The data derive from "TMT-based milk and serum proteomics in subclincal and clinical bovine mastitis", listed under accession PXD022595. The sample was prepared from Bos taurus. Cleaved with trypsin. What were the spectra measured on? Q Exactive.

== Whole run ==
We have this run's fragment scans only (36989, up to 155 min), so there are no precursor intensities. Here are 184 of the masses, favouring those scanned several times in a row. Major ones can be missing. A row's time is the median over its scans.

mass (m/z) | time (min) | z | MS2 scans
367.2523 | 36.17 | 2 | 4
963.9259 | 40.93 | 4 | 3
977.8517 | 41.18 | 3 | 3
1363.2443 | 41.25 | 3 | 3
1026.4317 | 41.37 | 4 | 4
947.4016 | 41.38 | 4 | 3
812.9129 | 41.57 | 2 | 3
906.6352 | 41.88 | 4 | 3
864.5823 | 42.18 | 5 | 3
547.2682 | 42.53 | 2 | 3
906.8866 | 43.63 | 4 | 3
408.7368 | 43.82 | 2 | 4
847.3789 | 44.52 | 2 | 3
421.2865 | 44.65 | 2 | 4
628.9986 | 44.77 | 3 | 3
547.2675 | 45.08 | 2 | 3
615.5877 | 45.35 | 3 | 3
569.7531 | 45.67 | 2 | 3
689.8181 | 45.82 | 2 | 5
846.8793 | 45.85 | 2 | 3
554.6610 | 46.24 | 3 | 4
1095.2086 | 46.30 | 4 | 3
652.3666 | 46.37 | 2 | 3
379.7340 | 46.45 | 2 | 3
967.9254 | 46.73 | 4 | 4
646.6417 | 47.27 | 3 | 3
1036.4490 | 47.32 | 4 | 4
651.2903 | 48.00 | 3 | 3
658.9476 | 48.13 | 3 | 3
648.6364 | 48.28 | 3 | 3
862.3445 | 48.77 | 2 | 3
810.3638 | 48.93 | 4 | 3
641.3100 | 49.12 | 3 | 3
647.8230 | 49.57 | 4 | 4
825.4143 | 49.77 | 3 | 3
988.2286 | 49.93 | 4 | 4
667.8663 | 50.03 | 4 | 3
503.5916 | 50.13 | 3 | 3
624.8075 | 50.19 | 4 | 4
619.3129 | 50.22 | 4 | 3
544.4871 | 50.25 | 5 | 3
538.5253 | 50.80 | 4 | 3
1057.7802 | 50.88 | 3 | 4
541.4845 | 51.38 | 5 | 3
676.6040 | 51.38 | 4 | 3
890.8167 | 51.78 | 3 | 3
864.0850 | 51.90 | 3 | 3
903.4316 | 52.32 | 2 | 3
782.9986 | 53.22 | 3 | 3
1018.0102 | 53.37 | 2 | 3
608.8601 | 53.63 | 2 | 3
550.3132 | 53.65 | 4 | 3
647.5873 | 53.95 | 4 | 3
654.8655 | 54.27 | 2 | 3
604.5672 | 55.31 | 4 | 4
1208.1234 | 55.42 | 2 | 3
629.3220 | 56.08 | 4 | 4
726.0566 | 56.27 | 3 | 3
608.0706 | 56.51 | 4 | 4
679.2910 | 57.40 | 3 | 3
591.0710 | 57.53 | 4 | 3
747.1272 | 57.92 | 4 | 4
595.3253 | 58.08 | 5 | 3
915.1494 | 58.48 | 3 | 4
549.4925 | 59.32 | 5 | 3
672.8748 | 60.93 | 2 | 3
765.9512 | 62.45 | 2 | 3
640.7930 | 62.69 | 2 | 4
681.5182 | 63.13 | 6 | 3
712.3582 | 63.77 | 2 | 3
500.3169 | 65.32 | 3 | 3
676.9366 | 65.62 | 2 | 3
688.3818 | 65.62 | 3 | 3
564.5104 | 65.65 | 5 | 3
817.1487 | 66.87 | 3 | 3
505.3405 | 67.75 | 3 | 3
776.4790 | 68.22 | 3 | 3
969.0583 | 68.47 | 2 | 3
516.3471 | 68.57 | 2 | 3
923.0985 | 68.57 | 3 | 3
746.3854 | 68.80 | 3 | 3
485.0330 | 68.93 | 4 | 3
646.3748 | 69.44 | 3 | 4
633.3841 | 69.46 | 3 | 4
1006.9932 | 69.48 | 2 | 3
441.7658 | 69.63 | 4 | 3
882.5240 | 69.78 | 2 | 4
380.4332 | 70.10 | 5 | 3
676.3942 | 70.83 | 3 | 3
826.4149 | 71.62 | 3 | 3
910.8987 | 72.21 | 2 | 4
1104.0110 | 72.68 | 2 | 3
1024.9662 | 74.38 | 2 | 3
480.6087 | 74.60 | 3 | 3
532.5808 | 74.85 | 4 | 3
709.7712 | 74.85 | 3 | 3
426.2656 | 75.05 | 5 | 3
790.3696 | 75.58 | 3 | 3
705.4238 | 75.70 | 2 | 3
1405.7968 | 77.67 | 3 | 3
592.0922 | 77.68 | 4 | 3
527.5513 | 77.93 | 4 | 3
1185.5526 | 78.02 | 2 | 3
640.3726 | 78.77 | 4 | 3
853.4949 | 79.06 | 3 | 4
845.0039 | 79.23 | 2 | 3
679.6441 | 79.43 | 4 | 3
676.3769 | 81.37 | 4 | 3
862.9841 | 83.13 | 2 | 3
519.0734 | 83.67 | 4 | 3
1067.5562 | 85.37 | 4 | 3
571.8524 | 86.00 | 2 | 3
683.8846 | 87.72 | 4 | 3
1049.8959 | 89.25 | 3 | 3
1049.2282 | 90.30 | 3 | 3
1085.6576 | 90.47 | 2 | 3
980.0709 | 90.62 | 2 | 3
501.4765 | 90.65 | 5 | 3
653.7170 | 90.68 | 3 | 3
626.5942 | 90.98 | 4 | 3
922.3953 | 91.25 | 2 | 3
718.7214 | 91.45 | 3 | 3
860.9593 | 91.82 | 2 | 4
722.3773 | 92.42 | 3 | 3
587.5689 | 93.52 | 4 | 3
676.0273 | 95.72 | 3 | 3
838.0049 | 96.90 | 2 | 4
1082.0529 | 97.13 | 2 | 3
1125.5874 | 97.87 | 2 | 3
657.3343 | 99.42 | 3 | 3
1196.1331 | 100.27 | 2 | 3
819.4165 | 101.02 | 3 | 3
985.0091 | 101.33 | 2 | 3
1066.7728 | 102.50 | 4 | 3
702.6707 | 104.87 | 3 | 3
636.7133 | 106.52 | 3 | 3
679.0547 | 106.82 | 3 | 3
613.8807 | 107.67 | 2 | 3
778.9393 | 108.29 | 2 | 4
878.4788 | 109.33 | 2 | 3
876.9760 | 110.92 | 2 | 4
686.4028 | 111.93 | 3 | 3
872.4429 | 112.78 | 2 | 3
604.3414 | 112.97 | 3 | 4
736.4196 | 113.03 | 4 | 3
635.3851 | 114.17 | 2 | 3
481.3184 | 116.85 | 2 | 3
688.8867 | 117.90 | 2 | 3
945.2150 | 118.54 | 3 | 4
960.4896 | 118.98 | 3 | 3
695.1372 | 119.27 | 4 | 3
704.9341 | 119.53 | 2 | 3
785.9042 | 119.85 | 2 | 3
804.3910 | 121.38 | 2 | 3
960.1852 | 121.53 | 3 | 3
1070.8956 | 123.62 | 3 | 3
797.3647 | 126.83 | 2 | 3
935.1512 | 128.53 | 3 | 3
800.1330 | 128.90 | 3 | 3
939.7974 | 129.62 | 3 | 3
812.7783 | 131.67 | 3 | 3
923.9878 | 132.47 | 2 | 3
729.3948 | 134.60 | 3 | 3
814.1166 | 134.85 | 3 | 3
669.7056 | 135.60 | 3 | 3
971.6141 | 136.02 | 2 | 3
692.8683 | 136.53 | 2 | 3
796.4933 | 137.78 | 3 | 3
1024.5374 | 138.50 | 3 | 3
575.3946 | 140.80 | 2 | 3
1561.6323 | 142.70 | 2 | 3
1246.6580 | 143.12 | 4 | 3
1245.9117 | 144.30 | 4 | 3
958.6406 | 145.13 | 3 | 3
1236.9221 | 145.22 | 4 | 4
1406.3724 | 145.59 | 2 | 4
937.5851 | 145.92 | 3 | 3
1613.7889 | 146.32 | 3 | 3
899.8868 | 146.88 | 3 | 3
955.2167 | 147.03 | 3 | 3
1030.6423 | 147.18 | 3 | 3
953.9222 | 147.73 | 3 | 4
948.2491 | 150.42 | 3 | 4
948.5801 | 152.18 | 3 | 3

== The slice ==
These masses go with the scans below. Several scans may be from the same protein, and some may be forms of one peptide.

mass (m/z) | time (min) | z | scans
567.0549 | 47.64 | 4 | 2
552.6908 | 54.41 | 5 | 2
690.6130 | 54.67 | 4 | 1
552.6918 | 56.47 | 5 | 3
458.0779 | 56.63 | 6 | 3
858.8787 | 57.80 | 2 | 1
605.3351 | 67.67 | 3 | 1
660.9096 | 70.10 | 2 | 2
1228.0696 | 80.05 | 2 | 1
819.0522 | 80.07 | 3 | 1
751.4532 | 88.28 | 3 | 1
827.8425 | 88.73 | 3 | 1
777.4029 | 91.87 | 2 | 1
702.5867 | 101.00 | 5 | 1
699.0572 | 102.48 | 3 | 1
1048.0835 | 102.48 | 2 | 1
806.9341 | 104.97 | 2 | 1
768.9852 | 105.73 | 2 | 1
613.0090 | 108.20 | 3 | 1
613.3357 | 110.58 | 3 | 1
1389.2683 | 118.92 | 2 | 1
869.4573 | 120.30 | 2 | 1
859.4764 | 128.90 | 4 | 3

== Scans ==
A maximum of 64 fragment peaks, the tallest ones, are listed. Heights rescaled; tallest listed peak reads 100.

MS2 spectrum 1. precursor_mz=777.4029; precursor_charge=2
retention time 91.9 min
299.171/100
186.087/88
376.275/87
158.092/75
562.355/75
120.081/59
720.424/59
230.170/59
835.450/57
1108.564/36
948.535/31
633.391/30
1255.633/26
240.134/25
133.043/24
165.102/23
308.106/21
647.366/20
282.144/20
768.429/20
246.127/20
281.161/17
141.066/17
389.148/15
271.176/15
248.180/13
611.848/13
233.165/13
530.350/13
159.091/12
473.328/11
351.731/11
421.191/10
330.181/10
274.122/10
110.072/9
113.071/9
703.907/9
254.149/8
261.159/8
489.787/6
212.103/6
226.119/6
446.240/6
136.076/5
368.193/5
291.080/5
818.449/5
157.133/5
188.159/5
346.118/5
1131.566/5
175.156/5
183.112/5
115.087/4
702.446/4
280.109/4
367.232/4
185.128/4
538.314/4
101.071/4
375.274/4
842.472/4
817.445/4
Peptide matches:
1) NALFC(cam)LDSAWK(tmt) (prob. 0.99)
Annotated peaks:
120.08 → imm(F)
133.04 → imm(C(cam))
157.13 → int AL-CO
158.09 → a(2)
159.09 → imm(W)
185.13 → int AL
186.09 → b(2)
230.17 → tag ion
233.17 → int LF-CO
246.13 → int C(cam)L-CO
261.16 → int LF
271.18 → a(3)
274.12 → int C(cam)L
280.11 → int FC(cam)-CO
281.16 → b(3)-H2O
282.14 → b(3)-NH3
299.17 → b(3)
308.11 → int FC(cam)
376.28 → y(1)
389.15 → int C(cam)LD
421.19 → int LFC(cam)
446.24 → b(4)
562.36 → y(2)
633.39 → y(3)
720.42 → y(4)
817.45 → y(5)-H2O
835.45 → y(5)
948.54 → y(6)
1108.56 → y(7)
1255.63 → y(8)

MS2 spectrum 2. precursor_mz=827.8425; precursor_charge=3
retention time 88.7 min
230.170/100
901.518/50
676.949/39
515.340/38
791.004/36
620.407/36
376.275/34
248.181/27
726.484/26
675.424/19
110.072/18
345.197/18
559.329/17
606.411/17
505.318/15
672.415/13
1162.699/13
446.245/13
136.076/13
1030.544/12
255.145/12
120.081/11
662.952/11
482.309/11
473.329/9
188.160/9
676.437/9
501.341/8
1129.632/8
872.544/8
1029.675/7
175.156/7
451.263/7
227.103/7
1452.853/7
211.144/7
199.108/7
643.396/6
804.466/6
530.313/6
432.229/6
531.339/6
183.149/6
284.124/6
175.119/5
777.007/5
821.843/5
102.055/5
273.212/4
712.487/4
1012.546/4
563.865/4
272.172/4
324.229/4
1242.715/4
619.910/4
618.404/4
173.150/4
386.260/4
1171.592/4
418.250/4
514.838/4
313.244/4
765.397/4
Peptide matches:
1) (tmt)-DTIIK(tmt)PLLVEPEGLEK(tmt) (prob. 0.99)
Annotated peaks:
102.06 → imm(E)
183.15 → int PL-CO
199.11 → int EP-CO
211.14 → int PL
227.10 → int EP
230.17 → tag ion
284.12 → int PEG
324.23 → int PLL
345.20 → b(1)
376.28 → y(1)
418.25 → a(2)
446.25 → b(2)
451.26 → y(6)^2
505.32 → y(2)
515.34 → b(5)^2
531.34 → a(3)
559.33 → b(3)
563.87 → b(6)^2
618.40 → y(3)
620.41 → b(7)^2
672.42 → b(4)
675.42 → y(4)
676.95 → b(8)^2
726.48 → b(9)^2
791.00 → b(10)^2
804.47 → y(5)
821.84 → parent-H2O^3
901.52 → y(6)
1012.55 → y(7)-H2O
1029.68 → b(5)
1129.63 → y(8)
1242.72 → y(9)
1452.85 → y(11)

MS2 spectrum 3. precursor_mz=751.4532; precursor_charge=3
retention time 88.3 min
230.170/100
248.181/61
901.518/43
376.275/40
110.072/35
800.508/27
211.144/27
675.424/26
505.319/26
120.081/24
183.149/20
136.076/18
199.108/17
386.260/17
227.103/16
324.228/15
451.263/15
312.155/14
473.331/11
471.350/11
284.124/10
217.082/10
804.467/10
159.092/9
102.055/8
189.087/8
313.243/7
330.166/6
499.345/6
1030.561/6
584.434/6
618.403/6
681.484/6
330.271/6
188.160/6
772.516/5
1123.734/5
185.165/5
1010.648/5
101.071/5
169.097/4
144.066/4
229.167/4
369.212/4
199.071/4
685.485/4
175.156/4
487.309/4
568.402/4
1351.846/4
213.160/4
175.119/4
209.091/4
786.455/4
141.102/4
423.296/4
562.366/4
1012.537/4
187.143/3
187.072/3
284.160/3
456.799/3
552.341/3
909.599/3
Relative to scan 2, this peptide measures about 229.17 Da lighter. Recurring here: scan 2's y(1), y(2), y(3), y(4), y(5), y(6) and y(6)^2. Moved by the same mass, divided by the ion's charge: that scan's b(2) to 217.08, b(3) to 330.17, b(5) to 800.51, b(8)^2 to 562.37.
Peptide matches:
1) DTIIK(tmt)PLLVEPEGLEK(tmt) (prob. 0.99)
Annotated peaks:
102.06 → imm(E)
189.09 → a(2)
199.07 → b(2)-H2O
217.08 → b(2)
230.17 → tag ion
284.12 → int PEG
312.16 → b(3)-H2O
324.23 → int PLL
330.17 → b(3)
376.28 → y(1)
423.30 → int PLLV
451.26 → y(6)^2
487.31 → y(2)-H2O
505.32 → y(2)
552.34 → int PLLVE
562.37 → b(8)^2
568.40 → int IK(tmt)P
584.43 → int IIK(tmt)
618.40 → y(3)
675.42 → y(4)
681.48 → int IIK(tmt)P
685.49 → int TIIK(tmt)
772.52 → a(5)
786.46 → y(5)-H2O
800.51 → b(5)
804.47 → y(5)
901.52 → y(6)
1010.65 → b(7)
1030.56 → y(7)
1123.73 → b(8)
1351.85 → b(10)

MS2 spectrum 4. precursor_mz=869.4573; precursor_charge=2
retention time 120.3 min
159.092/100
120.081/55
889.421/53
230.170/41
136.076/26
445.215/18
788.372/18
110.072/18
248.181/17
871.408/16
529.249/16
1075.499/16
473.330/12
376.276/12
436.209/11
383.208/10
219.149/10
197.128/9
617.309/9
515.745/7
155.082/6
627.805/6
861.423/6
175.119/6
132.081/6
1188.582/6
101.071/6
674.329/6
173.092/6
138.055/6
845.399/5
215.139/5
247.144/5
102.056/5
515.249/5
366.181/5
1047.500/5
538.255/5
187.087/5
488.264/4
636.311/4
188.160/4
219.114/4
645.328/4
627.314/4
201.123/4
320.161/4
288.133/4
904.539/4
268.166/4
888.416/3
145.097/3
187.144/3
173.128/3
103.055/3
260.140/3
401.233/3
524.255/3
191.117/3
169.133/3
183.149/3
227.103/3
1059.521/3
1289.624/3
Peptide matches:
1) (tmt)-GNSEGNTWLTAFVL (prob. 0.99)
Annotated peaks:
102.06 → imm(E)
120.08 → imm(F)
145.10 → int TA-CO
155.08 → int TA-H2O
159.09 → imm(W)
173.09 → int TA
187.14 → int LT-CO
191.12 → int AF-CO
197.13 → int LT-H2O
215.14 → int LT
219.11 → int AF
219.15 → int FV-CO
230.17 → tag ion
247.14 → int FV
260.14 → int TW-CO
288.13 → int TW
320.16 → int TAF
401.23 → b(2)
488.26 → b(3)
617.31 → b(4)
674.33 → b(5)
788.37 → b(6)
861.42 → a(7)
871.41 → b(7)-H2O
889.42 → b(7)
1047.50 → a(8)
1075.50 → b(8)
1188.58 → b(9)
1289.62 → b(10)

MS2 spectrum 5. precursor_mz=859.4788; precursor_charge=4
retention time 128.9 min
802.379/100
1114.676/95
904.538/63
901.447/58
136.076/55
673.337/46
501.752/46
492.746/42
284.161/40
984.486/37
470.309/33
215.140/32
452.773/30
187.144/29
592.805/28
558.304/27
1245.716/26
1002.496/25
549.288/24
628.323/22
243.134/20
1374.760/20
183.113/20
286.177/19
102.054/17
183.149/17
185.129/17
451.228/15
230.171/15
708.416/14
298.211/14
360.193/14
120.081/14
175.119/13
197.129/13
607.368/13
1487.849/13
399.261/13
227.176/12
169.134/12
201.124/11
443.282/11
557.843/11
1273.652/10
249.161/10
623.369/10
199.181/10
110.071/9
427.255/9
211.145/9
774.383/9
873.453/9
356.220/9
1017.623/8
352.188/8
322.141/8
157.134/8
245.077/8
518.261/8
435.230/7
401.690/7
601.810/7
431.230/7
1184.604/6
Peptide matches:
1) (tmt)-GGVDDEVTLSAYITIALLEMPLPVTHPVVR (prob. 0.99)
Annotated peaks:
102.05 → imm(E)
110.07 → imm(H)
136.08 → imm(Y)
157.13 → int IA-CO
169.13 → int PV-CO
175.12 → y(1)
183.11 → int VT-H2O
183.15 → int PL-CO
185.13 → int IA
187.14 → int TL-CO
197.13 → int PV
199.18 → int LL-CO
201.12 → int VT
211.15 → int PL
215.14 → int TL
227.18 → int LL
230.17 → tag ion
243.13 → int LE
245.08 → int DE
286.18 → int TIA
298.21 → int IAL
322.14 → int SAY
356.22 → int LLE
399.26 → int ITIA
427.26 → int ALLE
443.28 → b(3)
452.77 → y(8)^2
470.31 → y(4)
557.84 → y(10)^2
558.30 → b(4)
607.37 → y(5)
673.34 → b(5)
708.42 → y(6)
774.38 → a(6)
802.38 → b(6)
873.45 → a(7)
901.45 → b(7)
904.54 → y(8)
984.49 → b(8)-H2O
1002.50 → b(8)
1017.62 → y(9)
1114.68 → y(10)
1184.60 → b(10)-H2O
1245.72 → y(11)
1273.65 → b(11)
1374.76 → y(12)
1487.85 → y(13)

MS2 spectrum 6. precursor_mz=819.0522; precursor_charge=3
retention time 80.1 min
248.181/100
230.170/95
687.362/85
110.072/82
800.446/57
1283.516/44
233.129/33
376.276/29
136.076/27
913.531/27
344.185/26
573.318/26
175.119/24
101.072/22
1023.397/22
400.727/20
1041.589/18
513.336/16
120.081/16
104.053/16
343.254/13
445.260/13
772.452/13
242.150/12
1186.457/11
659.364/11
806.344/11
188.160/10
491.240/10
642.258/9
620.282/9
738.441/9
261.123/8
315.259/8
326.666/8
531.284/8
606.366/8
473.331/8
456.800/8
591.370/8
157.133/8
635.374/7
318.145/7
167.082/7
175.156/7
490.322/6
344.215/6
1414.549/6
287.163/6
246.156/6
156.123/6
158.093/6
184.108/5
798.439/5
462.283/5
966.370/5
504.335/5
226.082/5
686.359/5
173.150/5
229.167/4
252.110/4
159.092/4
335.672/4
Peptide matches:
1) (tmt)-NTQNLLQMPYGC(cam)GEQ(deam)NMAR (prob. 0.85)
2) (tmt)-NTQNLLQMPYGC(cam)GEQN(deam)MAR (prob. 0.10)
Too few site-determining ions to place the modification firmly.
Annotated peaks (best match):
101.07 → imm(Q)
104.05 → imm(M)
136.08 → imm(Y)
158.09 → y(1)-NH3
175.12 → y(1)
230.17 → tag ion
246.16 → y(2)
318.15 → int PYG
344.22 → b(1)
445.26 → b(2)
491.24 → y(4)
573.32 → b(3)
620.28 → y(5)
642.26 → y(11)^2
659.36 → a(4)
687.36 → b(4)
772.45 → a(5)
800.45 → b(5)
806.34 → y(7)
913.53 → b(6)
966.37 → y(8)
1023.40 → y(9)
1041.59 → b(7)
1186.46 → y(10)
1283.52 → y(11)
1414.55 → y(12)

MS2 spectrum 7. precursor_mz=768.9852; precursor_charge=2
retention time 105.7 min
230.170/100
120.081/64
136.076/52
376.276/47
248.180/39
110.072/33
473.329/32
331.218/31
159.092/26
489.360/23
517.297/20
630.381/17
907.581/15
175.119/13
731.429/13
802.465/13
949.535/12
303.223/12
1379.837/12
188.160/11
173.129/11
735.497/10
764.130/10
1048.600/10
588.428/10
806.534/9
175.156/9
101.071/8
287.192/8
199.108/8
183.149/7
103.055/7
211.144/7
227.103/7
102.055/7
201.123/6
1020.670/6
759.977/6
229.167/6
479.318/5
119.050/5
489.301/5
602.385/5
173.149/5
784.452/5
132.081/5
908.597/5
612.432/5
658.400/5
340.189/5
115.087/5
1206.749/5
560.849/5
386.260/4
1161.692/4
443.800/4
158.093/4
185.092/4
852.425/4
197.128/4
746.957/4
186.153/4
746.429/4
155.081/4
Peptide matches:
1) (tmt)-TWLTAFVLK(tmt) (prob. 0.99)
Annotated peaks:
120.08 → imm(F)
159.09 → imm(W)
230.17 → tag ion
303.22 → a(1)
331.22 → b(1)
376.28 → y(1)
489.30 → a(2)
489.36 → y(2)
517.30 → b(2)
588.43 → y(3)
602.39 → a(3)
630.38 → b(3)
731.43 → b(4)
735.50 → y(4)
759.98 → parent-H2O^2
784.45 → b(5)-H2O
802.47 → b(5)
806.53 → y(5)
907.58 → y(6)
949.54 → b(6)
1020.67 → y(7)
1048.60 → b(7)
1161.69 → b(8)
1206.75 → y(8)

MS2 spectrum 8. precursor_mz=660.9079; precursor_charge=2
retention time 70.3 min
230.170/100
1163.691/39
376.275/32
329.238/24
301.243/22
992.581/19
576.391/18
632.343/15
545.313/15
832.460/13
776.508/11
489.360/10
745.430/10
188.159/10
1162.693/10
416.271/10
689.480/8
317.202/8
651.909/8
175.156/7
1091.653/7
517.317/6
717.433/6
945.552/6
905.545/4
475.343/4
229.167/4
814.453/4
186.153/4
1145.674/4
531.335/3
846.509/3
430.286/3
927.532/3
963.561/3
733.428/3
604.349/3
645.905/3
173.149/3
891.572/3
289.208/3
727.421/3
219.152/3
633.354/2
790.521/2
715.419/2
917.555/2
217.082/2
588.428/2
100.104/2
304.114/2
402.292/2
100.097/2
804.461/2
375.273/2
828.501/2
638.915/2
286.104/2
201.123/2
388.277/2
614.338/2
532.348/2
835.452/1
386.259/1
Peptide matches:
1) (tmt)-VSESLSLK(tmt) (prob. 0.99)
Annotated peaks:
201.12 → int SL
217.08 → int SE
230.17 → tag ion
286.10 → int SES-H2O
301.24 → a(1)
304.11 → int SES
329.24 → b(1)
376.28 → y(1)
388.28 → a(2)
416.27 → b(2)
489.36 → y(2)
517.32 → a(3)
545.31 → b(3)
576.39 → y(3)
604.35 → a(4)
614.34 → b(4)-H2O
632.34 → b(4)
651.91 → parent-H2O^2
689.48 → y(4)
717.43 → a(5)
727.42 → b(5)-H2O
745.43 → b(5)
776.51 → y(5)
804.46 → a(6)
814.45 → b(6)-H2O
832.46 → b(6)
905.55 → y(6)
917.56 → a(7)
927.53 → b(7)-H2O
945.55 → b(7)
992.58 → y(7)
Likely also present: (tmt)-SLTTTLVK(tmt) (2+), giving b(2) 430.29, y(2) 475.34, b(3) 531.34, y(3) 588.43, b(5) 733.43, y(5) 790.52, b(6) 846.51, y(6) 891.57

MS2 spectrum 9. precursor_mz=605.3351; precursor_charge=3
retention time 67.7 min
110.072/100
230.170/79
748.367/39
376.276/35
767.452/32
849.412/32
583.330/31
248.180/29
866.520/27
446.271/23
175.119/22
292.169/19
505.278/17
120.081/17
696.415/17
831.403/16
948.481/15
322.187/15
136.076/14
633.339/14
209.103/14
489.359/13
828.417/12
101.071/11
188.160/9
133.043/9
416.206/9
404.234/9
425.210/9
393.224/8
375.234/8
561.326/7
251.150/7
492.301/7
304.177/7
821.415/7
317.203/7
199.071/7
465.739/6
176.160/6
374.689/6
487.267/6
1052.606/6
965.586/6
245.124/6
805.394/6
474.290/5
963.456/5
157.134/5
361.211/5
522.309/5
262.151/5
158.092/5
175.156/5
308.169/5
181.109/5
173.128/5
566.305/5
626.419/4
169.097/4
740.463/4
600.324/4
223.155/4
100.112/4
Peptide matches:
1) (tmt)-SSTQDTVVALHALSR (prob. 0.99)
Annotated peaks:
101.07 → imm(Q)
110.07 → imm(H)
158.09 → y(1)-NH3
175.12 → y(1)
181.11 → int HA-CO
209.10 → int HA
223.16 → int LH-CO
230.17 → tag ion
245.12 → y(2)-NH3
251.15 → int LH
262.15 → y(2)
292.17 → y(5)^2
317.20 → b(1)
322.19 → int ALH
375.23 → y(3)
393.22 → int ALHA
404.23 → b(2)
446.27 → y(4)
474.29 → y(9)-H2O^2
487.27 → b(3)-H2O
505.28 → b(3)
566.31 → y(5)-NH3
583.33 → y(5)
633.34 → b(4)
696.42 → y(6)
748.37 → b(5)
767.45 → y(7)
821.42 → a(6)
831.40 → b(6)-H2O
849.41 → b(6)
866.52 → y(8)
948.48 → b(7)
965.59 → y(9)

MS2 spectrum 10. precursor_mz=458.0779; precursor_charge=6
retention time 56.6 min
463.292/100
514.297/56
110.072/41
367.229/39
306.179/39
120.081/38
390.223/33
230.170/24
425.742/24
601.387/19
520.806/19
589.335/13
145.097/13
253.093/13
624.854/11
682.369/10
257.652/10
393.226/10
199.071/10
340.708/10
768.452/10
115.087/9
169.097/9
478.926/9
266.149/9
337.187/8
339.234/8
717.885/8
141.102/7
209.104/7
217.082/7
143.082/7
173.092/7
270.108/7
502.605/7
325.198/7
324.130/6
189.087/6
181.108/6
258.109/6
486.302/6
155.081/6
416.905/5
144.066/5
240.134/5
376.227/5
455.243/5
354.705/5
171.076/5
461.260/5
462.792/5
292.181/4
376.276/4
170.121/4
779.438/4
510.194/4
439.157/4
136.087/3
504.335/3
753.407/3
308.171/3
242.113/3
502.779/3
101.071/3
Peptide matches:
1) (tmt)-HFPPAAATDTAADAHDPARPGAK(tmt) (prob. 0.99)
Annotated peaks:
110.07 → imm(H)
115.09 → int AA-CO
120.08 → imm(F)
141.10 → int PA-CO
143.08 → int AA
145.10 → int AT-CO
155.08 → int PG
169.10 → int PA
173.09 → int AT
181.11 → int AH-CO
189.09 → int TD-CO
199.07 → int TD-H2O
209.10 → int AH
217.08 → int TD
230.17 → tag ion
240.13 → int PAA
253.09 → int HD
257.65 → b(2)^2
258.11 → int AAD
266.15 → int PPA
306.18 → b(3)^2
324.13 → int DAH
325.20 → int PAR
337.19 → int PPAA
339.23 → a(1)
354.71 → b(4)^2
367.23 → b(1)
376.28 → y(1)
390.22 → b(5)^2
393.23 → y(9)^3
416.91 → y(10)^3
425.74 → b(6)^2
439.16 → int DAHD
455.24 → y(11)^3
461.26 → b(7)^2
463.29 → y(7)^2
478.93 → y(12)^3
486.30 → a(2)
502.61 → y(13)^3
502.78 → b(8)-H2O^2
504.34 → y(3)
514.30 → b(2)
520.81 → y(8)^2
589.34 → y(9)^2
601.39 → y(4)
624.85 → y(10)^2
682.37 → y(11)^2
717.89 → y(12)^2
753.41 → y(13)^2
779.44 → b(5)

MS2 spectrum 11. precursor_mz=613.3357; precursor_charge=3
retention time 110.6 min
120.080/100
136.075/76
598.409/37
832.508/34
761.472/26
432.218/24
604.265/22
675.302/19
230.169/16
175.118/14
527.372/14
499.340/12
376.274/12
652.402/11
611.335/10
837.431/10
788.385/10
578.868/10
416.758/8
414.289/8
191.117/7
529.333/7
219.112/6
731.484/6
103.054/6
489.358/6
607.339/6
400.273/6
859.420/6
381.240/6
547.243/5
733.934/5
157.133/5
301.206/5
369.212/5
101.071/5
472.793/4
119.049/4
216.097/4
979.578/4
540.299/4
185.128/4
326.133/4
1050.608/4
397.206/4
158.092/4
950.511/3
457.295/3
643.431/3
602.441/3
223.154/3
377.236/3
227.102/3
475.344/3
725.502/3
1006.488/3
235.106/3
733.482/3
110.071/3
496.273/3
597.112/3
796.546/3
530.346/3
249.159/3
Peptide matches:
1) (tmt)-ALLAYAFALAGN(deam)QER (prob. 0.98)
Annotated peaks:
101.07 → imm(Q)
120.08 → imm(F)
136.08 → imm(Y)
157.13 → int LA-CO
158.09 → y(1)-NH3
175.12 → y(1)
185.13 → int LA
191.12 → int AF-CO
219.11 → int AF
230.17 → tag ion
235.11 → int AY
301.21 → b(1)
414.29 → b(2)
432.22 → y(3)
527.37 → b(3)
547.24 → y(4)
598.41 → b(4)
604.27 → y(5)
675.30 → y(6)
733.48 → a(5)
761.47 → b(5)
788.39 → y(7)
832.51 → b(6)
859.42 → y(8)
979.58 → b(7)
1006.49 → y(9)
1050.61 → b(8)

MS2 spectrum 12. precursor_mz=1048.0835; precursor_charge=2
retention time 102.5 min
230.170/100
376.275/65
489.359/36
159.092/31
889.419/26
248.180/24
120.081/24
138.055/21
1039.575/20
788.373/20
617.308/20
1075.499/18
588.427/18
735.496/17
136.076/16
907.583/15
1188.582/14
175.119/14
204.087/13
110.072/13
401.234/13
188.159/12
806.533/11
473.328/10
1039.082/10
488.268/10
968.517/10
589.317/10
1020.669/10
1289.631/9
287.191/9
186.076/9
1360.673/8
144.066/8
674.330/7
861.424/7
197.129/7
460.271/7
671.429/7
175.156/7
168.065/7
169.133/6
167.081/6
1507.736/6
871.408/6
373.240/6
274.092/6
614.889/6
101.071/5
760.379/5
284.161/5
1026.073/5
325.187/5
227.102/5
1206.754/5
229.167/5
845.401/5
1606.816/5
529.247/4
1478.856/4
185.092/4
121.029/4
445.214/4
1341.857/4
Compared with scan 4, the neutral mass is about 357.25 Da heavier. The peaks in common include scan 4's b(3), b(4), b(5), b(6), b(7), b(8), b(9) and b(10).
Peptide matches:
1) (tmt)-GNSEGNTWLTAFVLK(tmt) (prob. 0.99)
Annotated peaks:
120.08 → imm(F)
159.09 → imm(W)
230.17 → tag ion
287.19 → b(1)
373.24 → a(2)
376.28 → y(1)
401.23 → b(2)
460.27 → a(3)
488.27 → b(3)
489.36 → y(2)
588.43 → y(3)
589.32 → a(4)
617.31 → b(4)
674.33 → b(5)
735.50 → y(4)
760.38 → a(6)
788.37 → b(6)
806.53 → y(5)
861.42 → a(7)
871.41 → b(7)-H2O
889.42 → b(7)
907.58 → y(6)
1020.67 → y(7)
1039.08 → parent-H2O^2
1039.58 → parent-NH3^2
1075.50 → b(8)
1188.58 → b(9)
1206.75 → y(8)
1289.63 → b(10)
1360.67 → b(11)
1478.86 → y(11)
1507.74 → b(12)
1606.82 → b(13)

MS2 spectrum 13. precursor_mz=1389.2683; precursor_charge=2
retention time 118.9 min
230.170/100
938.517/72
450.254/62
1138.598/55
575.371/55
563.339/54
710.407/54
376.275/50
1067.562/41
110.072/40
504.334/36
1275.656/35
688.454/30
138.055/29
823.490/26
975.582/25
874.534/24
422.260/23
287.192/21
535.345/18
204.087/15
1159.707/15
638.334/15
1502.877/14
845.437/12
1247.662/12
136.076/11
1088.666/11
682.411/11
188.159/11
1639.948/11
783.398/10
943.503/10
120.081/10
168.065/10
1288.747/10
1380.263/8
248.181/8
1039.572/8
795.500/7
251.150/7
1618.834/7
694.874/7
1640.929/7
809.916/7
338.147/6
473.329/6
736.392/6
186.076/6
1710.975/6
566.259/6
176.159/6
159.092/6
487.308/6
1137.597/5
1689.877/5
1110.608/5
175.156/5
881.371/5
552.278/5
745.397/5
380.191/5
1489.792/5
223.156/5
Peptide matches:
1) (tmt)-GYIFIDEAHITEALTWLAQK(tmt) (prob. 0.99)
Annotated peaks:
110.07 → imm(H)
120.08 → imm(F)
136.08 → imm(Y)
159.09 → imm(W)
223.16 → int HI-CO
230.17 → tag ion
251.15 → int HI
287.19 → b(1)
338.15 → int EAH
376.28 → y(1)
422.26 → a(2)
450.25 → b(2)
487.31 → y(2)-NH3
504.33 → y(2)
535.35 → a(3)
563.34 → b(3)
575.37 → y(3)
682.41 → a(4)
688.45 → y(4)
694.87 → b(10)^2
710.41 → b(4)
736.39 → b(11)-H2O^2
745.40 → b(11)^2
795.50 → a(5)
809.92 → b(12)^2
823.49 → b(5)
845.44 → b(13)^2
874.53 → y(5)
938.52 → b(6)
943.50 → b(15)-H2O^2
975.58 → y(6)
1039.57 → a(7)
1067.56 → b(7)
1088.67 → y(7)
1110.61 → a(8)
1137.60 → b(18)^2
1138.60 → b(8)
1159.71 → y(8)
1247.66 → a(9)
1275.66 → b(9)
1288.75 → y(9)
1380.26 → parent-H2O^2
1489.79 → b(11)
1502.88 → y(11)
1618.83 → b(12)
1639.95 → y(12)
1689.88 → b(13)
1710.98 → y(13)

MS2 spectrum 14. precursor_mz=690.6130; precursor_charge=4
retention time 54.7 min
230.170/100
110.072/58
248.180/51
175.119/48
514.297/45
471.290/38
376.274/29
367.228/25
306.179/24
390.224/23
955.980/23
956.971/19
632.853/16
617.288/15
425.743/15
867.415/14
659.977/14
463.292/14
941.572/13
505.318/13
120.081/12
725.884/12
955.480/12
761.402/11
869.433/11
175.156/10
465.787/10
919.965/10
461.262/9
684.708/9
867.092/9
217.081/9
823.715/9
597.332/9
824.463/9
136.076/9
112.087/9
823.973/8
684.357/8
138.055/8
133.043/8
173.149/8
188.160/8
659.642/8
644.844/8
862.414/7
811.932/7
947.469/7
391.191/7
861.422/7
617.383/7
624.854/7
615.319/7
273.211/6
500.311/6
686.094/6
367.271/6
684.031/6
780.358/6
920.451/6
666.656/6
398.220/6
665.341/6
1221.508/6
Relative to scan 10, the neutral mass is about 16.00 Da heavier. The peaks in common include that scan's b(1), b(2), b(3)^2, b(5)^2, b(6)^2, b(7)^2 and y(1). Shifted by that mass, divided by the ion's charge: that scan's y(4) to 617.38, y(7)^2 to 471.29, y(9)^2 to 597.33, y(10)^2 to 632.85, y(12)^2 to 725.88.
Peptide matches:
1) (tmt)-HFPPAAATDTAADAHDPARP(ox)GAK(tmt) (prob. 0.70)
Annotated peaks:
110.07 → imm(H)
112.09 → imm(R-NH3)
120.08 → imm(F)
217.08 → int TD
230.17 → tag ion
306.18 → b(3)^2
367.23 → b(1)
376.27 → y(1)
390.22 → b(5)^2
425.74 → b(6)^2
461.26 → b(7)^2
471.29 → y(7)^2
514.30 → b(2)
597.33 → y(9)^2
617.38 → y(4)
632.85 → y(10)^2
725.88 → y(12)^2
761.40 → y(13)^2
811.93 → y(14)^2
869.43 → y(15)^2
919.97 → y(16)^2
941.57 → y(7)
955.48 → y(17)^2
955.98 → y(17)^2 M+1

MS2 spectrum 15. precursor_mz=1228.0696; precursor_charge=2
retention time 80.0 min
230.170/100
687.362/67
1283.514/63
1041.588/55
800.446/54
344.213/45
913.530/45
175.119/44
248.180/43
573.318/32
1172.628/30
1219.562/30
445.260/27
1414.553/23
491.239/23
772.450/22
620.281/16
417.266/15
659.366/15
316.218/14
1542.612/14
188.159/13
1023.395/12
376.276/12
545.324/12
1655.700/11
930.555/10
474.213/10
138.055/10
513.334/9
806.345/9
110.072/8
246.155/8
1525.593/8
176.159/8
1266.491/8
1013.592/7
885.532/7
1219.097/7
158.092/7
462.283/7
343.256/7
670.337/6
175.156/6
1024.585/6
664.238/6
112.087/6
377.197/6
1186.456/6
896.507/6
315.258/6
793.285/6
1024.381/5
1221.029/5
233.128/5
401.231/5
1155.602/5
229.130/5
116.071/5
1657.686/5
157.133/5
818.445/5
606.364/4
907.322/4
Same neutral mass as scan 6, in a different charge state and at about the same time. Recurring here: scan 6's y(2), y(4), y(5), y(7), y(9), y(10), y(11) and y(12).
Peptide matches:
1) (tmt)-NTQNLLQMPYGC(cam)GEQ(deam)NMAR (prob. 0.98)
Annotated peaks:
112.09 → imm(R-NH3)
158.09 → y(1)-NH3
175.12 → y(1)
229.13 → y(2)-NH3
230.17 → tag ion
246.16 → y(2)
316.22 → a(1)
344.21 → b(1)
377.20 → y(3)
417.27 → a(2)
445.26 → b(2)
474.21 → y(4)-NH3
491.24 → y(4)
545.32 → a(3)
573.32 → b(3)
620.28 → y(5)
659.37 → a(4)
664.24 → int PYGC(cam)GE
670.34 → b(4)-NH3
687.36 → b(4)
772.45 → a(5)
800.45 → b(5)
806.35 → y(7)
885.53 → a(6)
896.51 → b(6)-NH3
913.53 → b(6)
1013.59 → a(7)
1023.40 → y(9)
1041.59 → b(7)
1155.60 → b(8)-NH3
1172.63 → b(8)
1186.46 → y(10)
1219.56 → parent-NH3^2
1266.49 → y(11)-NH3
1283.51 → y(11)
1414.55 → y(12)
1525.59 → y(13)-NH3
1542.61 → y(13)
1655.70 → y(14)

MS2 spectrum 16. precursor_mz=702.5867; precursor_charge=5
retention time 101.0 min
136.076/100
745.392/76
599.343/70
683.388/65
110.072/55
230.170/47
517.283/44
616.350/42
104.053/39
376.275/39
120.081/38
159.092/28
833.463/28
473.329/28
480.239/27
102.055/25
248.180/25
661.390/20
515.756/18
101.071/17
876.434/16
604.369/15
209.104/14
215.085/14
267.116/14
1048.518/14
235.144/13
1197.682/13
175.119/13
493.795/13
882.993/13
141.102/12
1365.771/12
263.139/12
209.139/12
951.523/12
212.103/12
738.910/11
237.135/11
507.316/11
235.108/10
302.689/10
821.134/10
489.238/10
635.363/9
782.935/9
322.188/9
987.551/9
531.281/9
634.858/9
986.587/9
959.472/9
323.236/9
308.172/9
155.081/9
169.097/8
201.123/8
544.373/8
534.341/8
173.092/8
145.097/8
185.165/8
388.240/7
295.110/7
Peptide matches:
1) (tmt)-SAEVEMTAYVILAHVTAQPAPNPEDLK(tmt)R (prob. 0.99)
Annotated peaks:
101.07 → imm(Q)
102.06 → imm(E)
104.05 → imm(M)
110.07 → imm(H)
136.08 → imm(Y)
141.10 → int PA-CO
145.10 → int TA-CO
155.08 → int TA-H2O
169.10 → int PA
173.09 → int TA
175.12 → y(1)
201.12 → int VT
209.10 → int AH
209.14 → int HV-CO
212.10 → int PN
230.17 → tag ion
235.11 → int AY
235.14 → int YV-CO
237.14 → int HV
263.14 → int YV
308.17 → int AHV
322.19 → int LAH
323.24 → y(3)^2
388.24 → b(2)
493.80 → y(6)^2
517.28 → b(3)
599.34 → y(8)^2
616.35 → b(4)
634.86 → y(9)^2
635.36 → y(9)^2 M+1
683.39 → y(10)^2
738.91 → y(11)-NH3^2
745.39 → b(5)
782.94 → y(12)^2
821.13 → y(20)^3
833.46 → y(13)^2
876.43 → b(6)
882.99 → y(14)^2
951.52 → y(15)^2
959.47 → b(7)-H2O
986.59 → y(6)
1048.52 → b(8)
1197.68 → y(8)
1365.77 → y(10)

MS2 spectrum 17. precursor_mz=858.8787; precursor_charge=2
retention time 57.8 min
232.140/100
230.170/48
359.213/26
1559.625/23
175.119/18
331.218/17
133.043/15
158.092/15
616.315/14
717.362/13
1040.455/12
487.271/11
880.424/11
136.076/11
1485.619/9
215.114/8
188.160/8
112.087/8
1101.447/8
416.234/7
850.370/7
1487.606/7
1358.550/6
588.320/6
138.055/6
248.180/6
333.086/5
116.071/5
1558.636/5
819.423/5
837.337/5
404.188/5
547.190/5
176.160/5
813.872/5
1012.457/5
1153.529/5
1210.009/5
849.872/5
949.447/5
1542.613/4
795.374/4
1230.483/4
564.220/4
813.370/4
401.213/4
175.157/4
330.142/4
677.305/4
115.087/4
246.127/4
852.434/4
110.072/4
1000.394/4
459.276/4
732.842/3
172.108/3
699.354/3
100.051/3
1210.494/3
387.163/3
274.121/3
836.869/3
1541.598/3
Peptide matches:
1) (tmt)-EQETYC(cam)IC(cam)GN(deam)GR (prob. 0.99)
Annotated peaks:
112.09 → imm(R-NH3)
133.04 → imm(C(cam))
136.08 → imm(Y)
158.09 → y(1)-NH3
175.12 → y(1)
215.11 → y(2)-NH3
230.17 → tag ion
232.14 → y(2)
246.13 → int C(cam)I-CO
274.12 → int C(cam)I
330.14 → y(3)-NH3
331.22 → a(1)
333.09 → int C(cam)GN(deam)
359.21 → b(1)
387.16 → y(4)-NH3
404.19 → y(4)
459.28 → a(2)
487.27 → b(2)
547.19 → y(5)-NH3
564.22 → y(5)
588.32 → a(3)
616.32 → b(3)
677.31 → y(6)
699.35 → b(4)-H2O
717.36 → b(4)
837.34 → y(7)
849.87 → parent-H2O^2
850.37 → parent-NH3^2
852.43 → a(5)
880.42 → b(5)
1000.39 → y(8)
1012.46 → a(6)
1040.46 → b(6)
1101.45 → y(9)
1153.53 → b(7)
1230.48 → y(10)
1358.55 → y(11)
1485.62 → b(10)

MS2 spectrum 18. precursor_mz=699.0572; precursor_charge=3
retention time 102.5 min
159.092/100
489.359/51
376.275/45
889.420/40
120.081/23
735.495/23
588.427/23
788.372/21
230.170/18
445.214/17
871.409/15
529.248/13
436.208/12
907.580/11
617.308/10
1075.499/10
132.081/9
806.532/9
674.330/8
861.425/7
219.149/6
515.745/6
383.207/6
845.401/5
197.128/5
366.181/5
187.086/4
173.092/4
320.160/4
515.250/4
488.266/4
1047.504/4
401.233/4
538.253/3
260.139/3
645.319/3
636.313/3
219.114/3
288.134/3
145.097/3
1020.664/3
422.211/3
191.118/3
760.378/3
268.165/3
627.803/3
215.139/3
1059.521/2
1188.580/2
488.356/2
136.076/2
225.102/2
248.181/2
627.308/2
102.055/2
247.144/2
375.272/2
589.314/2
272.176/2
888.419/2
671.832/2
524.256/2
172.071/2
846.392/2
Same neutral mass as scan 12, in a different charge state and at about the same time. Shared peaks include scan 12's b(9), y(1), y(2), y(3), y(4), y(5), y(6) and y(7).
Peptide matches:
1) (tmt)-GNSEGNTWLTAFVLK(tmt) (prob. 0.99)
Annotated peaks:
102.06 → imm(E)
120.08 → imm(F)
145.10 → int TA-CO
159.09 → imm(W)
172.07 → int GN
173.09 → int TA
191.12 → int AF-CO
197.13 → int LT-H2O
215.14 → int LT
219.11 → int AF
219.15 → int FV-CO
230.17 → tag ion
247.14 → int FV
260.14 → int TW-CO
288.13 → int TW
320.16 → int TAF
376.28 → y(1)
401.23 → b(2)
488.27 → b(3)
489.36 → y(2)
588.43 → y(3)
589.31 → a(4)
617.31 → b(4)
674.33 → b(5)
735.50 → y(4)
760.38 → a(6)
788.37 → b(6)
806.53 → y(5)
861.43 → a(7)
871.41 → b(7)-H2O
889.42 → b(7)
907.58 → y(6)
1020.66 → y(7)
1047.50 → a(8)
1075.50 → b(8)
1188.58 → b(9)

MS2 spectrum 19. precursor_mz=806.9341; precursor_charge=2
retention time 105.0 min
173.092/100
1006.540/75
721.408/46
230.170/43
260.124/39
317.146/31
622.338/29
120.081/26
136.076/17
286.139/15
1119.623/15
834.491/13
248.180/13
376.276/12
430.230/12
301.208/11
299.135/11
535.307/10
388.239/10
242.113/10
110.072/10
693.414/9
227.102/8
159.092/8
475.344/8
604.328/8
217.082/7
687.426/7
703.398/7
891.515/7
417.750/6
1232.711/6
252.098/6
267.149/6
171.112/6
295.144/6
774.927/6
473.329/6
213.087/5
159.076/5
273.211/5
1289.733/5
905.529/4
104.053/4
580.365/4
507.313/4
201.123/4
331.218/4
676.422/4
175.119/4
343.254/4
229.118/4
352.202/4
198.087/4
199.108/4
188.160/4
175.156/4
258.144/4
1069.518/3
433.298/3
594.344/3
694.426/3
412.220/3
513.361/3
Peptide matches:
1) (tmt)-ASFSVLGDILGSAM(ox) (prob. 0.90)
Annotated peaks:
104.05 → imm(M)
120.08 → imm(F)
173.09 → y(2)-CH4SO
230.17 → tag ion
258.14 → int LGS
260.12 → y(3)-CH4SO
273.21 → a(1)
286.14 → int LGD
301.21 → b(1)
317.15 → y(4)-CH4SO
388.24 → b(2)
430.23 → y(5)-CH4SO
507.31 → a(3)
535.31 → b(3)
594.34 → a(4)
604.33 → b(4)-H2O
622.34 → b(4)
693.41 → a(5)
703.40 → b(5)-H2O
721.41 → b(5)
774.93 → parent-CH4SO^2
834.49 → b(6)
891.52 → b(7)
1006.54 → b(8)
1119.62 → b(9)
1232.71 → b(10)
1289.73 → b(11)

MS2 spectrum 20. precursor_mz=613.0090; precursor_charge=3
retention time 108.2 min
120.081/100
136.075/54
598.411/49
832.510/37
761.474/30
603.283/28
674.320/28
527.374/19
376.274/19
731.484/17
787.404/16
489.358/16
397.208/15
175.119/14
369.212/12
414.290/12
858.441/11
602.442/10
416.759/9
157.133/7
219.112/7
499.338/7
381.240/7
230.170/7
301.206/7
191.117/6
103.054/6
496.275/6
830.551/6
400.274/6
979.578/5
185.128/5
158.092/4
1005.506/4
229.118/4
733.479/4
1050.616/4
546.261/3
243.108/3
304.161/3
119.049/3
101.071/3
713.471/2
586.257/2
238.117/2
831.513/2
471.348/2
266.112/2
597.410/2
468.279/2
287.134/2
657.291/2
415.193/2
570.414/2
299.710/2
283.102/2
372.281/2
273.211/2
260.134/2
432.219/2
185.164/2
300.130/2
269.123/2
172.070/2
Relative to scan 11, the neutral mass is about 0.98 Da lighter. Shared peaks include scan 11's b(3), b(4), b(5), b(6), b(7), b(8), y(1) and y(3). Shifted by that mass: that scan's y(4) to 546.26, y(5) to 603.28, y(6) to 674.32, y(7) to 787.40, y(8) to 858.44.
Peptide matches:
1) (tmt)-ALLAYAFALAGNQER (prob. 0.99)
Annotated peaks:
101.07 → imm(Q)
120.08 → imm(F)
136.08 → imm(Y)
157.13 → int LA-CO
158.09 → y(1)-NH3
172.07 → int GN
175.12 → y(1)
185.13 → int LA
191.12 → int AF-CO
219.11 → int AF
230.17 → tag ion
243.11 → int NQ
273.21 → a(1)
287.13 → y(2)-NH3
300.13 → int GNQ
301.21 → b(1)
304.16 → y(2)
414.29 → b(2)
415.19 → y(3)-NH3
432.22 → y(3)
527.37 → b(3)
546.26 → y(4)
570.41 → a(4)
586.26 → y(5)-NH3
598.41 → b(4)
603.28 → y(5)
657.29 → y(6)-NH3
674.32 → y(6)
733.48 → a(5)
761.47 → b(5)
787.40 → y(7)
832.51 → b(6)
858.44 → y(8)
979.58 → b(7)
1005.51 → y(9)
1050.62 → b(8)

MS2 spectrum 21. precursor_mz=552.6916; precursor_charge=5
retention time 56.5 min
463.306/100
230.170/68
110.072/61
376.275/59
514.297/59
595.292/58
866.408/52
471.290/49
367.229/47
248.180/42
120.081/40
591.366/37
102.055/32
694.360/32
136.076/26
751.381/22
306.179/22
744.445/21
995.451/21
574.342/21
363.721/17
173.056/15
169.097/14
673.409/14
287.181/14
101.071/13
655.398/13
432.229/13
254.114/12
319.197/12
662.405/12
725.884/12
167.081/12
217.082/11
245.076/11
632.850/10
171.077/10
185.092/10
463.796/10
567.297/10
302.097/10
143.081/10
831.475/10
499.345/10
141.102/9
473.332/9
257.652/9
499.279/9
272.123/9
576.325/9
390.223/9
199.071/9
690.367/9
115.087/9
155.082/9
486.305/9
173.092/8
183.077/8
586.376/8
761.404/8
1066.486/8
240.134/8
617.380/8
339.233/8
Relative to scan 10, the neutral mass is about 16.00 Da heavier. Shared peaks include scan 10's b(1), b(2), b(2)^2, b(3)^2, b(5)^2 and y(1). Moved by the same mass, divided by the ion's charge: scan 10's y(4) to 617.38, y(7)^2 to 471.29, y(10)^2 to 632.85, y(11)^2 to 690.37, y(12)^2 to 725.88.
Peptide matches:
1) (tmt)-HFPPAAATDTAADAHDPARP(ox)GAK(tmt) (prob. 0.65)
Annotated peaks:
110.07 → imm(H)
120.08 → imm(F)
230.17 → tag ion
240.13 → int PAA
257.65 → b(2)^2
306.18 → b(3)^2
339.23 → a(1)
367.23 → b(1)
376.28 → y(1)
390.22 → b(5)^2
471.29 → y(7)^2
486.31 → a(2)
514.30 → b(2)
617.38 → y(4)
632.85 → y(10)^2
690.37 → y(11)^2
725.88 → y(12)^2
761.40 → y(13)^2

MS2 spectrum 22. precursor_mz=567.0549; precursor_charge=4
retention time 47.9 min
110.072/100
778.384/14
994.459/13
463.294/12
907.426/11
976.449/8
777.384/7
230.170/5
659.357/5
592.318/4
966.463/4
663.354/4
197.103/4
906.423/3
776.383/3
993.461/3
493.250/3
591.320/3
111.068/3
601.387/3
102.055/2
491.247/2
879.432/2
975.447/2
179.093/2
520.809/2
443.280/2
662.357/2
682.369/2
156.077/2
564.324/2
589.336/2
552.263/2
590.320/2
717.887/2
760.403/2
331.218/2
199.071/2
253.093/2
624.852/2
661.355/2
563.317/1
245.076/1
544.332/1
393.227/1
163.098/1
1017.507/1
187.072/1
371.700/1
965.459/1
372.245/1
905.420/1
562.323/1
Against scan 10, the neutral mass is about 478.23 Da lighter. Shared peaks include scan 10's y(4), y(7)^2, y(8)^2, y(9)^2, y(9)^3, y(10)^2, y(11)^2 and y(12)^2.
Peptide matches:
1) (tmt)-AAATDTAADAHDPARPGAK(tmt) (prob. 0.99)
Annotated peaks:
110.07 → imm(H)
187.07 → int AD
230.17 → tag ion
253.09 → int HD
372.25 → b(2)
393.23 → y(9)^3
443.28 → b(3)
463.29 → y(7)^2
520.81 → y(8)^2
544.33 → b(4)
589.34 → y(9)^2
601.39 → y(4)
624.85 → y(10)^2
659.36 → b(5)
682.37 → y(11)^2
717.89 → y(12)^2
760.40 → b(6)
1017.51 → b(9)

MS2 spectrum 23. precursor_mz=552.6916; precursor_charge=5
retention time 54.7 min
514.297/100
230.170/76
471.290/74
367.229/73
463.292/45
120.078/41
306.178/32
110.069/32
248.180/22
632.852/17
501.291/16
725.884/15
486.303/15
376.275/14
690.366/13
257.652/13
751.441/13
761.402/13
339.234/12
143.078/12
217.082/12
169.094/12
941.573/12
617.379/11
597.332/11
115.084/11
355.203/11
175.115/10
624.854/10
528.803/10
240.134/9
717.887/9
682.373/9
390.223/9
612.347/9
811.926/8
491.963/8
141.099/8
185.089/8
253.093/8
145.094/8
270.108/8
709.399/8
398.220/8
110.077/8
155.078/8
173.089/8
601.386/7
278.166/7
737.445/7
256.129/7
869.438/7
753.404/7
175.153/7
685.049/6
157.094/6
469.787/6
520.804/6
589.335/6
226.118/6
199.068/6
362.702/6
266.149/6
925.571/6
Relative to scan 10, the neutral mass is about 16.00 Da heavier. Shared peaks include that scan's b(1), b(2), b(2)^2, b(3)^2, b(5)^2 and y(1). Moved by the same mass, divided by the ion's charge: that scan's y(4) to 617.38, y(7)^2 to 471.29, y(8)^2 to 528.80, y(9)^2 to 597.33, y(10)^2 to 632.85.
Peptide matches:
1) (tmt)-HFPPAAATDTAADAHDPARP(ox)GAK(tmt) (prob. 0.60)
Annotated peaks:
110.07 → imm(H)
217.08 → int TD
230.17 → tag ion
240.13 → int PAA
253.09 → int HD
257.65 → b(2)^2
266.15 → int PPA
306.18 → b(3)^2
339.23 → a(1)
367.23 → b(1)
376.28 → y(1)
390.22 → b(5)^2
471.29 → y(7)^2
486.30 → a(2)
514.30 → b(2)
528.80 → y(8)^2
597.33 → y(9)^2
617.38 → y(4)
632.85 → y(10)^2
690.37 → y(11)^2
725.88 → y(12)^2
761.40 → y(13)^2
811.93 → y(14)^2
869.44 → y(15)^2
941.57 → y(7)

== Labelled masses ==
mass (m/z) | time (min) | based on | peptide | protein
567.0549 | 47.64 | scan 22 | (tmt)-AAATDTAADAHDPARPGAK(tmt) | A2M
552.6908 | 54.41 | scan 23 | (tmt)-HFPPAAATDTAADAHDPARP(ox)GAK(tmt) (uncertain) | A2M, if the peptide is right
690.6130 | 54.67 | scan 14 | (tmt)-HFPPAAATDTAADAHDPARP(ox)GAK(tmt) (uncertain) | A2M, if the peptide is right
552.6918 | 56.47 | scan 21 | (tmt)-HFPPAAATDTAADAHDPARP(ox)GAK(tmt) (uncertain) | A2M, if the peptide is right
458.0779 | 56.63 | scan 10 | (tmt)-HFPPAAATDTAADAHDPARPGAK(tmt) | A2M
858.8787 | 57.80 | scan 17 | (tmt)-EQETYC(cam)IC(cam)GN(deam)GR | A2M
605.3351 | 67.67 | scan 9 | (tmt)-SSTQDTVVALHALSR | A2M
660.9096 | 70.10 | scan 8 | (tmt)-VSESLSLK(tmt) | A2M
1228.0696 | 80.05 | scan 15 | (tmt)-NTQNLLQMPYGC(cam)GEQ(deam)NMAR | A2M
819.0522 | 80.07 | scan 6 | (tmt)-NTQNLLQMPYGC(cam)GEQ(deam)NMAR (site uncertain) | A2M
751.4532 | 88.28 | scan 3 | DTIIK(tmt)PLLVEPEGLEK(tmt) | A2M
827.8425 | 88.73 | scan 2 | (tmt)-DTIIK(tmt)PLLVEPEGLEK(tmt) | A2M
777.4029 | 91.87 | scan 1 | NALFC(cam)LDSAWK(tmt) | A2M
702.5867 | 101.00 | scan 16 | (tmt)-SAEVEMTAYVILAHVTAQPAPNPEDLK(tmt)R | A2M
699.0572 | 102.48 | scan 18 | (tmt)-GNSEGNTWLTAFVLK(tmt) | A2M
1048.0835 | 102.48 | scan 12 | (tmt)-GNSEGNTWLTAFVLK(tmt) | A2M
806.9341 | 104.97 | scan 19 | (tmt)-ASFSVLGDILGSAM(ox) | A2M
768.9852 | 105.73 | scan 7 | (tmt)-TWLTAFVLK(tmt) | A2M (or a close relative)
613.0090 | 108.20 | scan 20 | (tmt)-ALLAYAFALAGNQER | A2M
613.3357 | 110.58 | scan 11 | (tmt)-ALLAYAFALAGN(deam)QER | A2M
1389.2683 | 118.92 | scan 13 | (tmt)-GYIFIDEAHITEALTWLAQK(tmt) | A2M
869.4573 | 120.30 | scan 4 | (tmt)-GNSEGNTWLTAFVL | A2M
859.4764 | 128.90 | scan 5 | (tmt)-GGVDDEVTLSAYITIALLEMPLPVTHPVVR | A2M

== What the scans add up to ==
- Scans 1, 2, 3, 4, 5, 6, 7, 8, 9, 10, 11, 12, 13, 15, 16, 17, 18, 19, 20 and 22: 16 peptides of Alpha-2-macroglobulin (A2M, Q7SIH1). These scans cover residues 843-854, 898-913, 941-971, 983-996, 998-1016, 1070-1084, 1091-1110, 1130-1170, 1185-1199, 1240-1267 and 1286-1300 of its 1510 residues. 1 of the peptides could also come from a close relative. Scans 14, 21 and 23 may belong here too.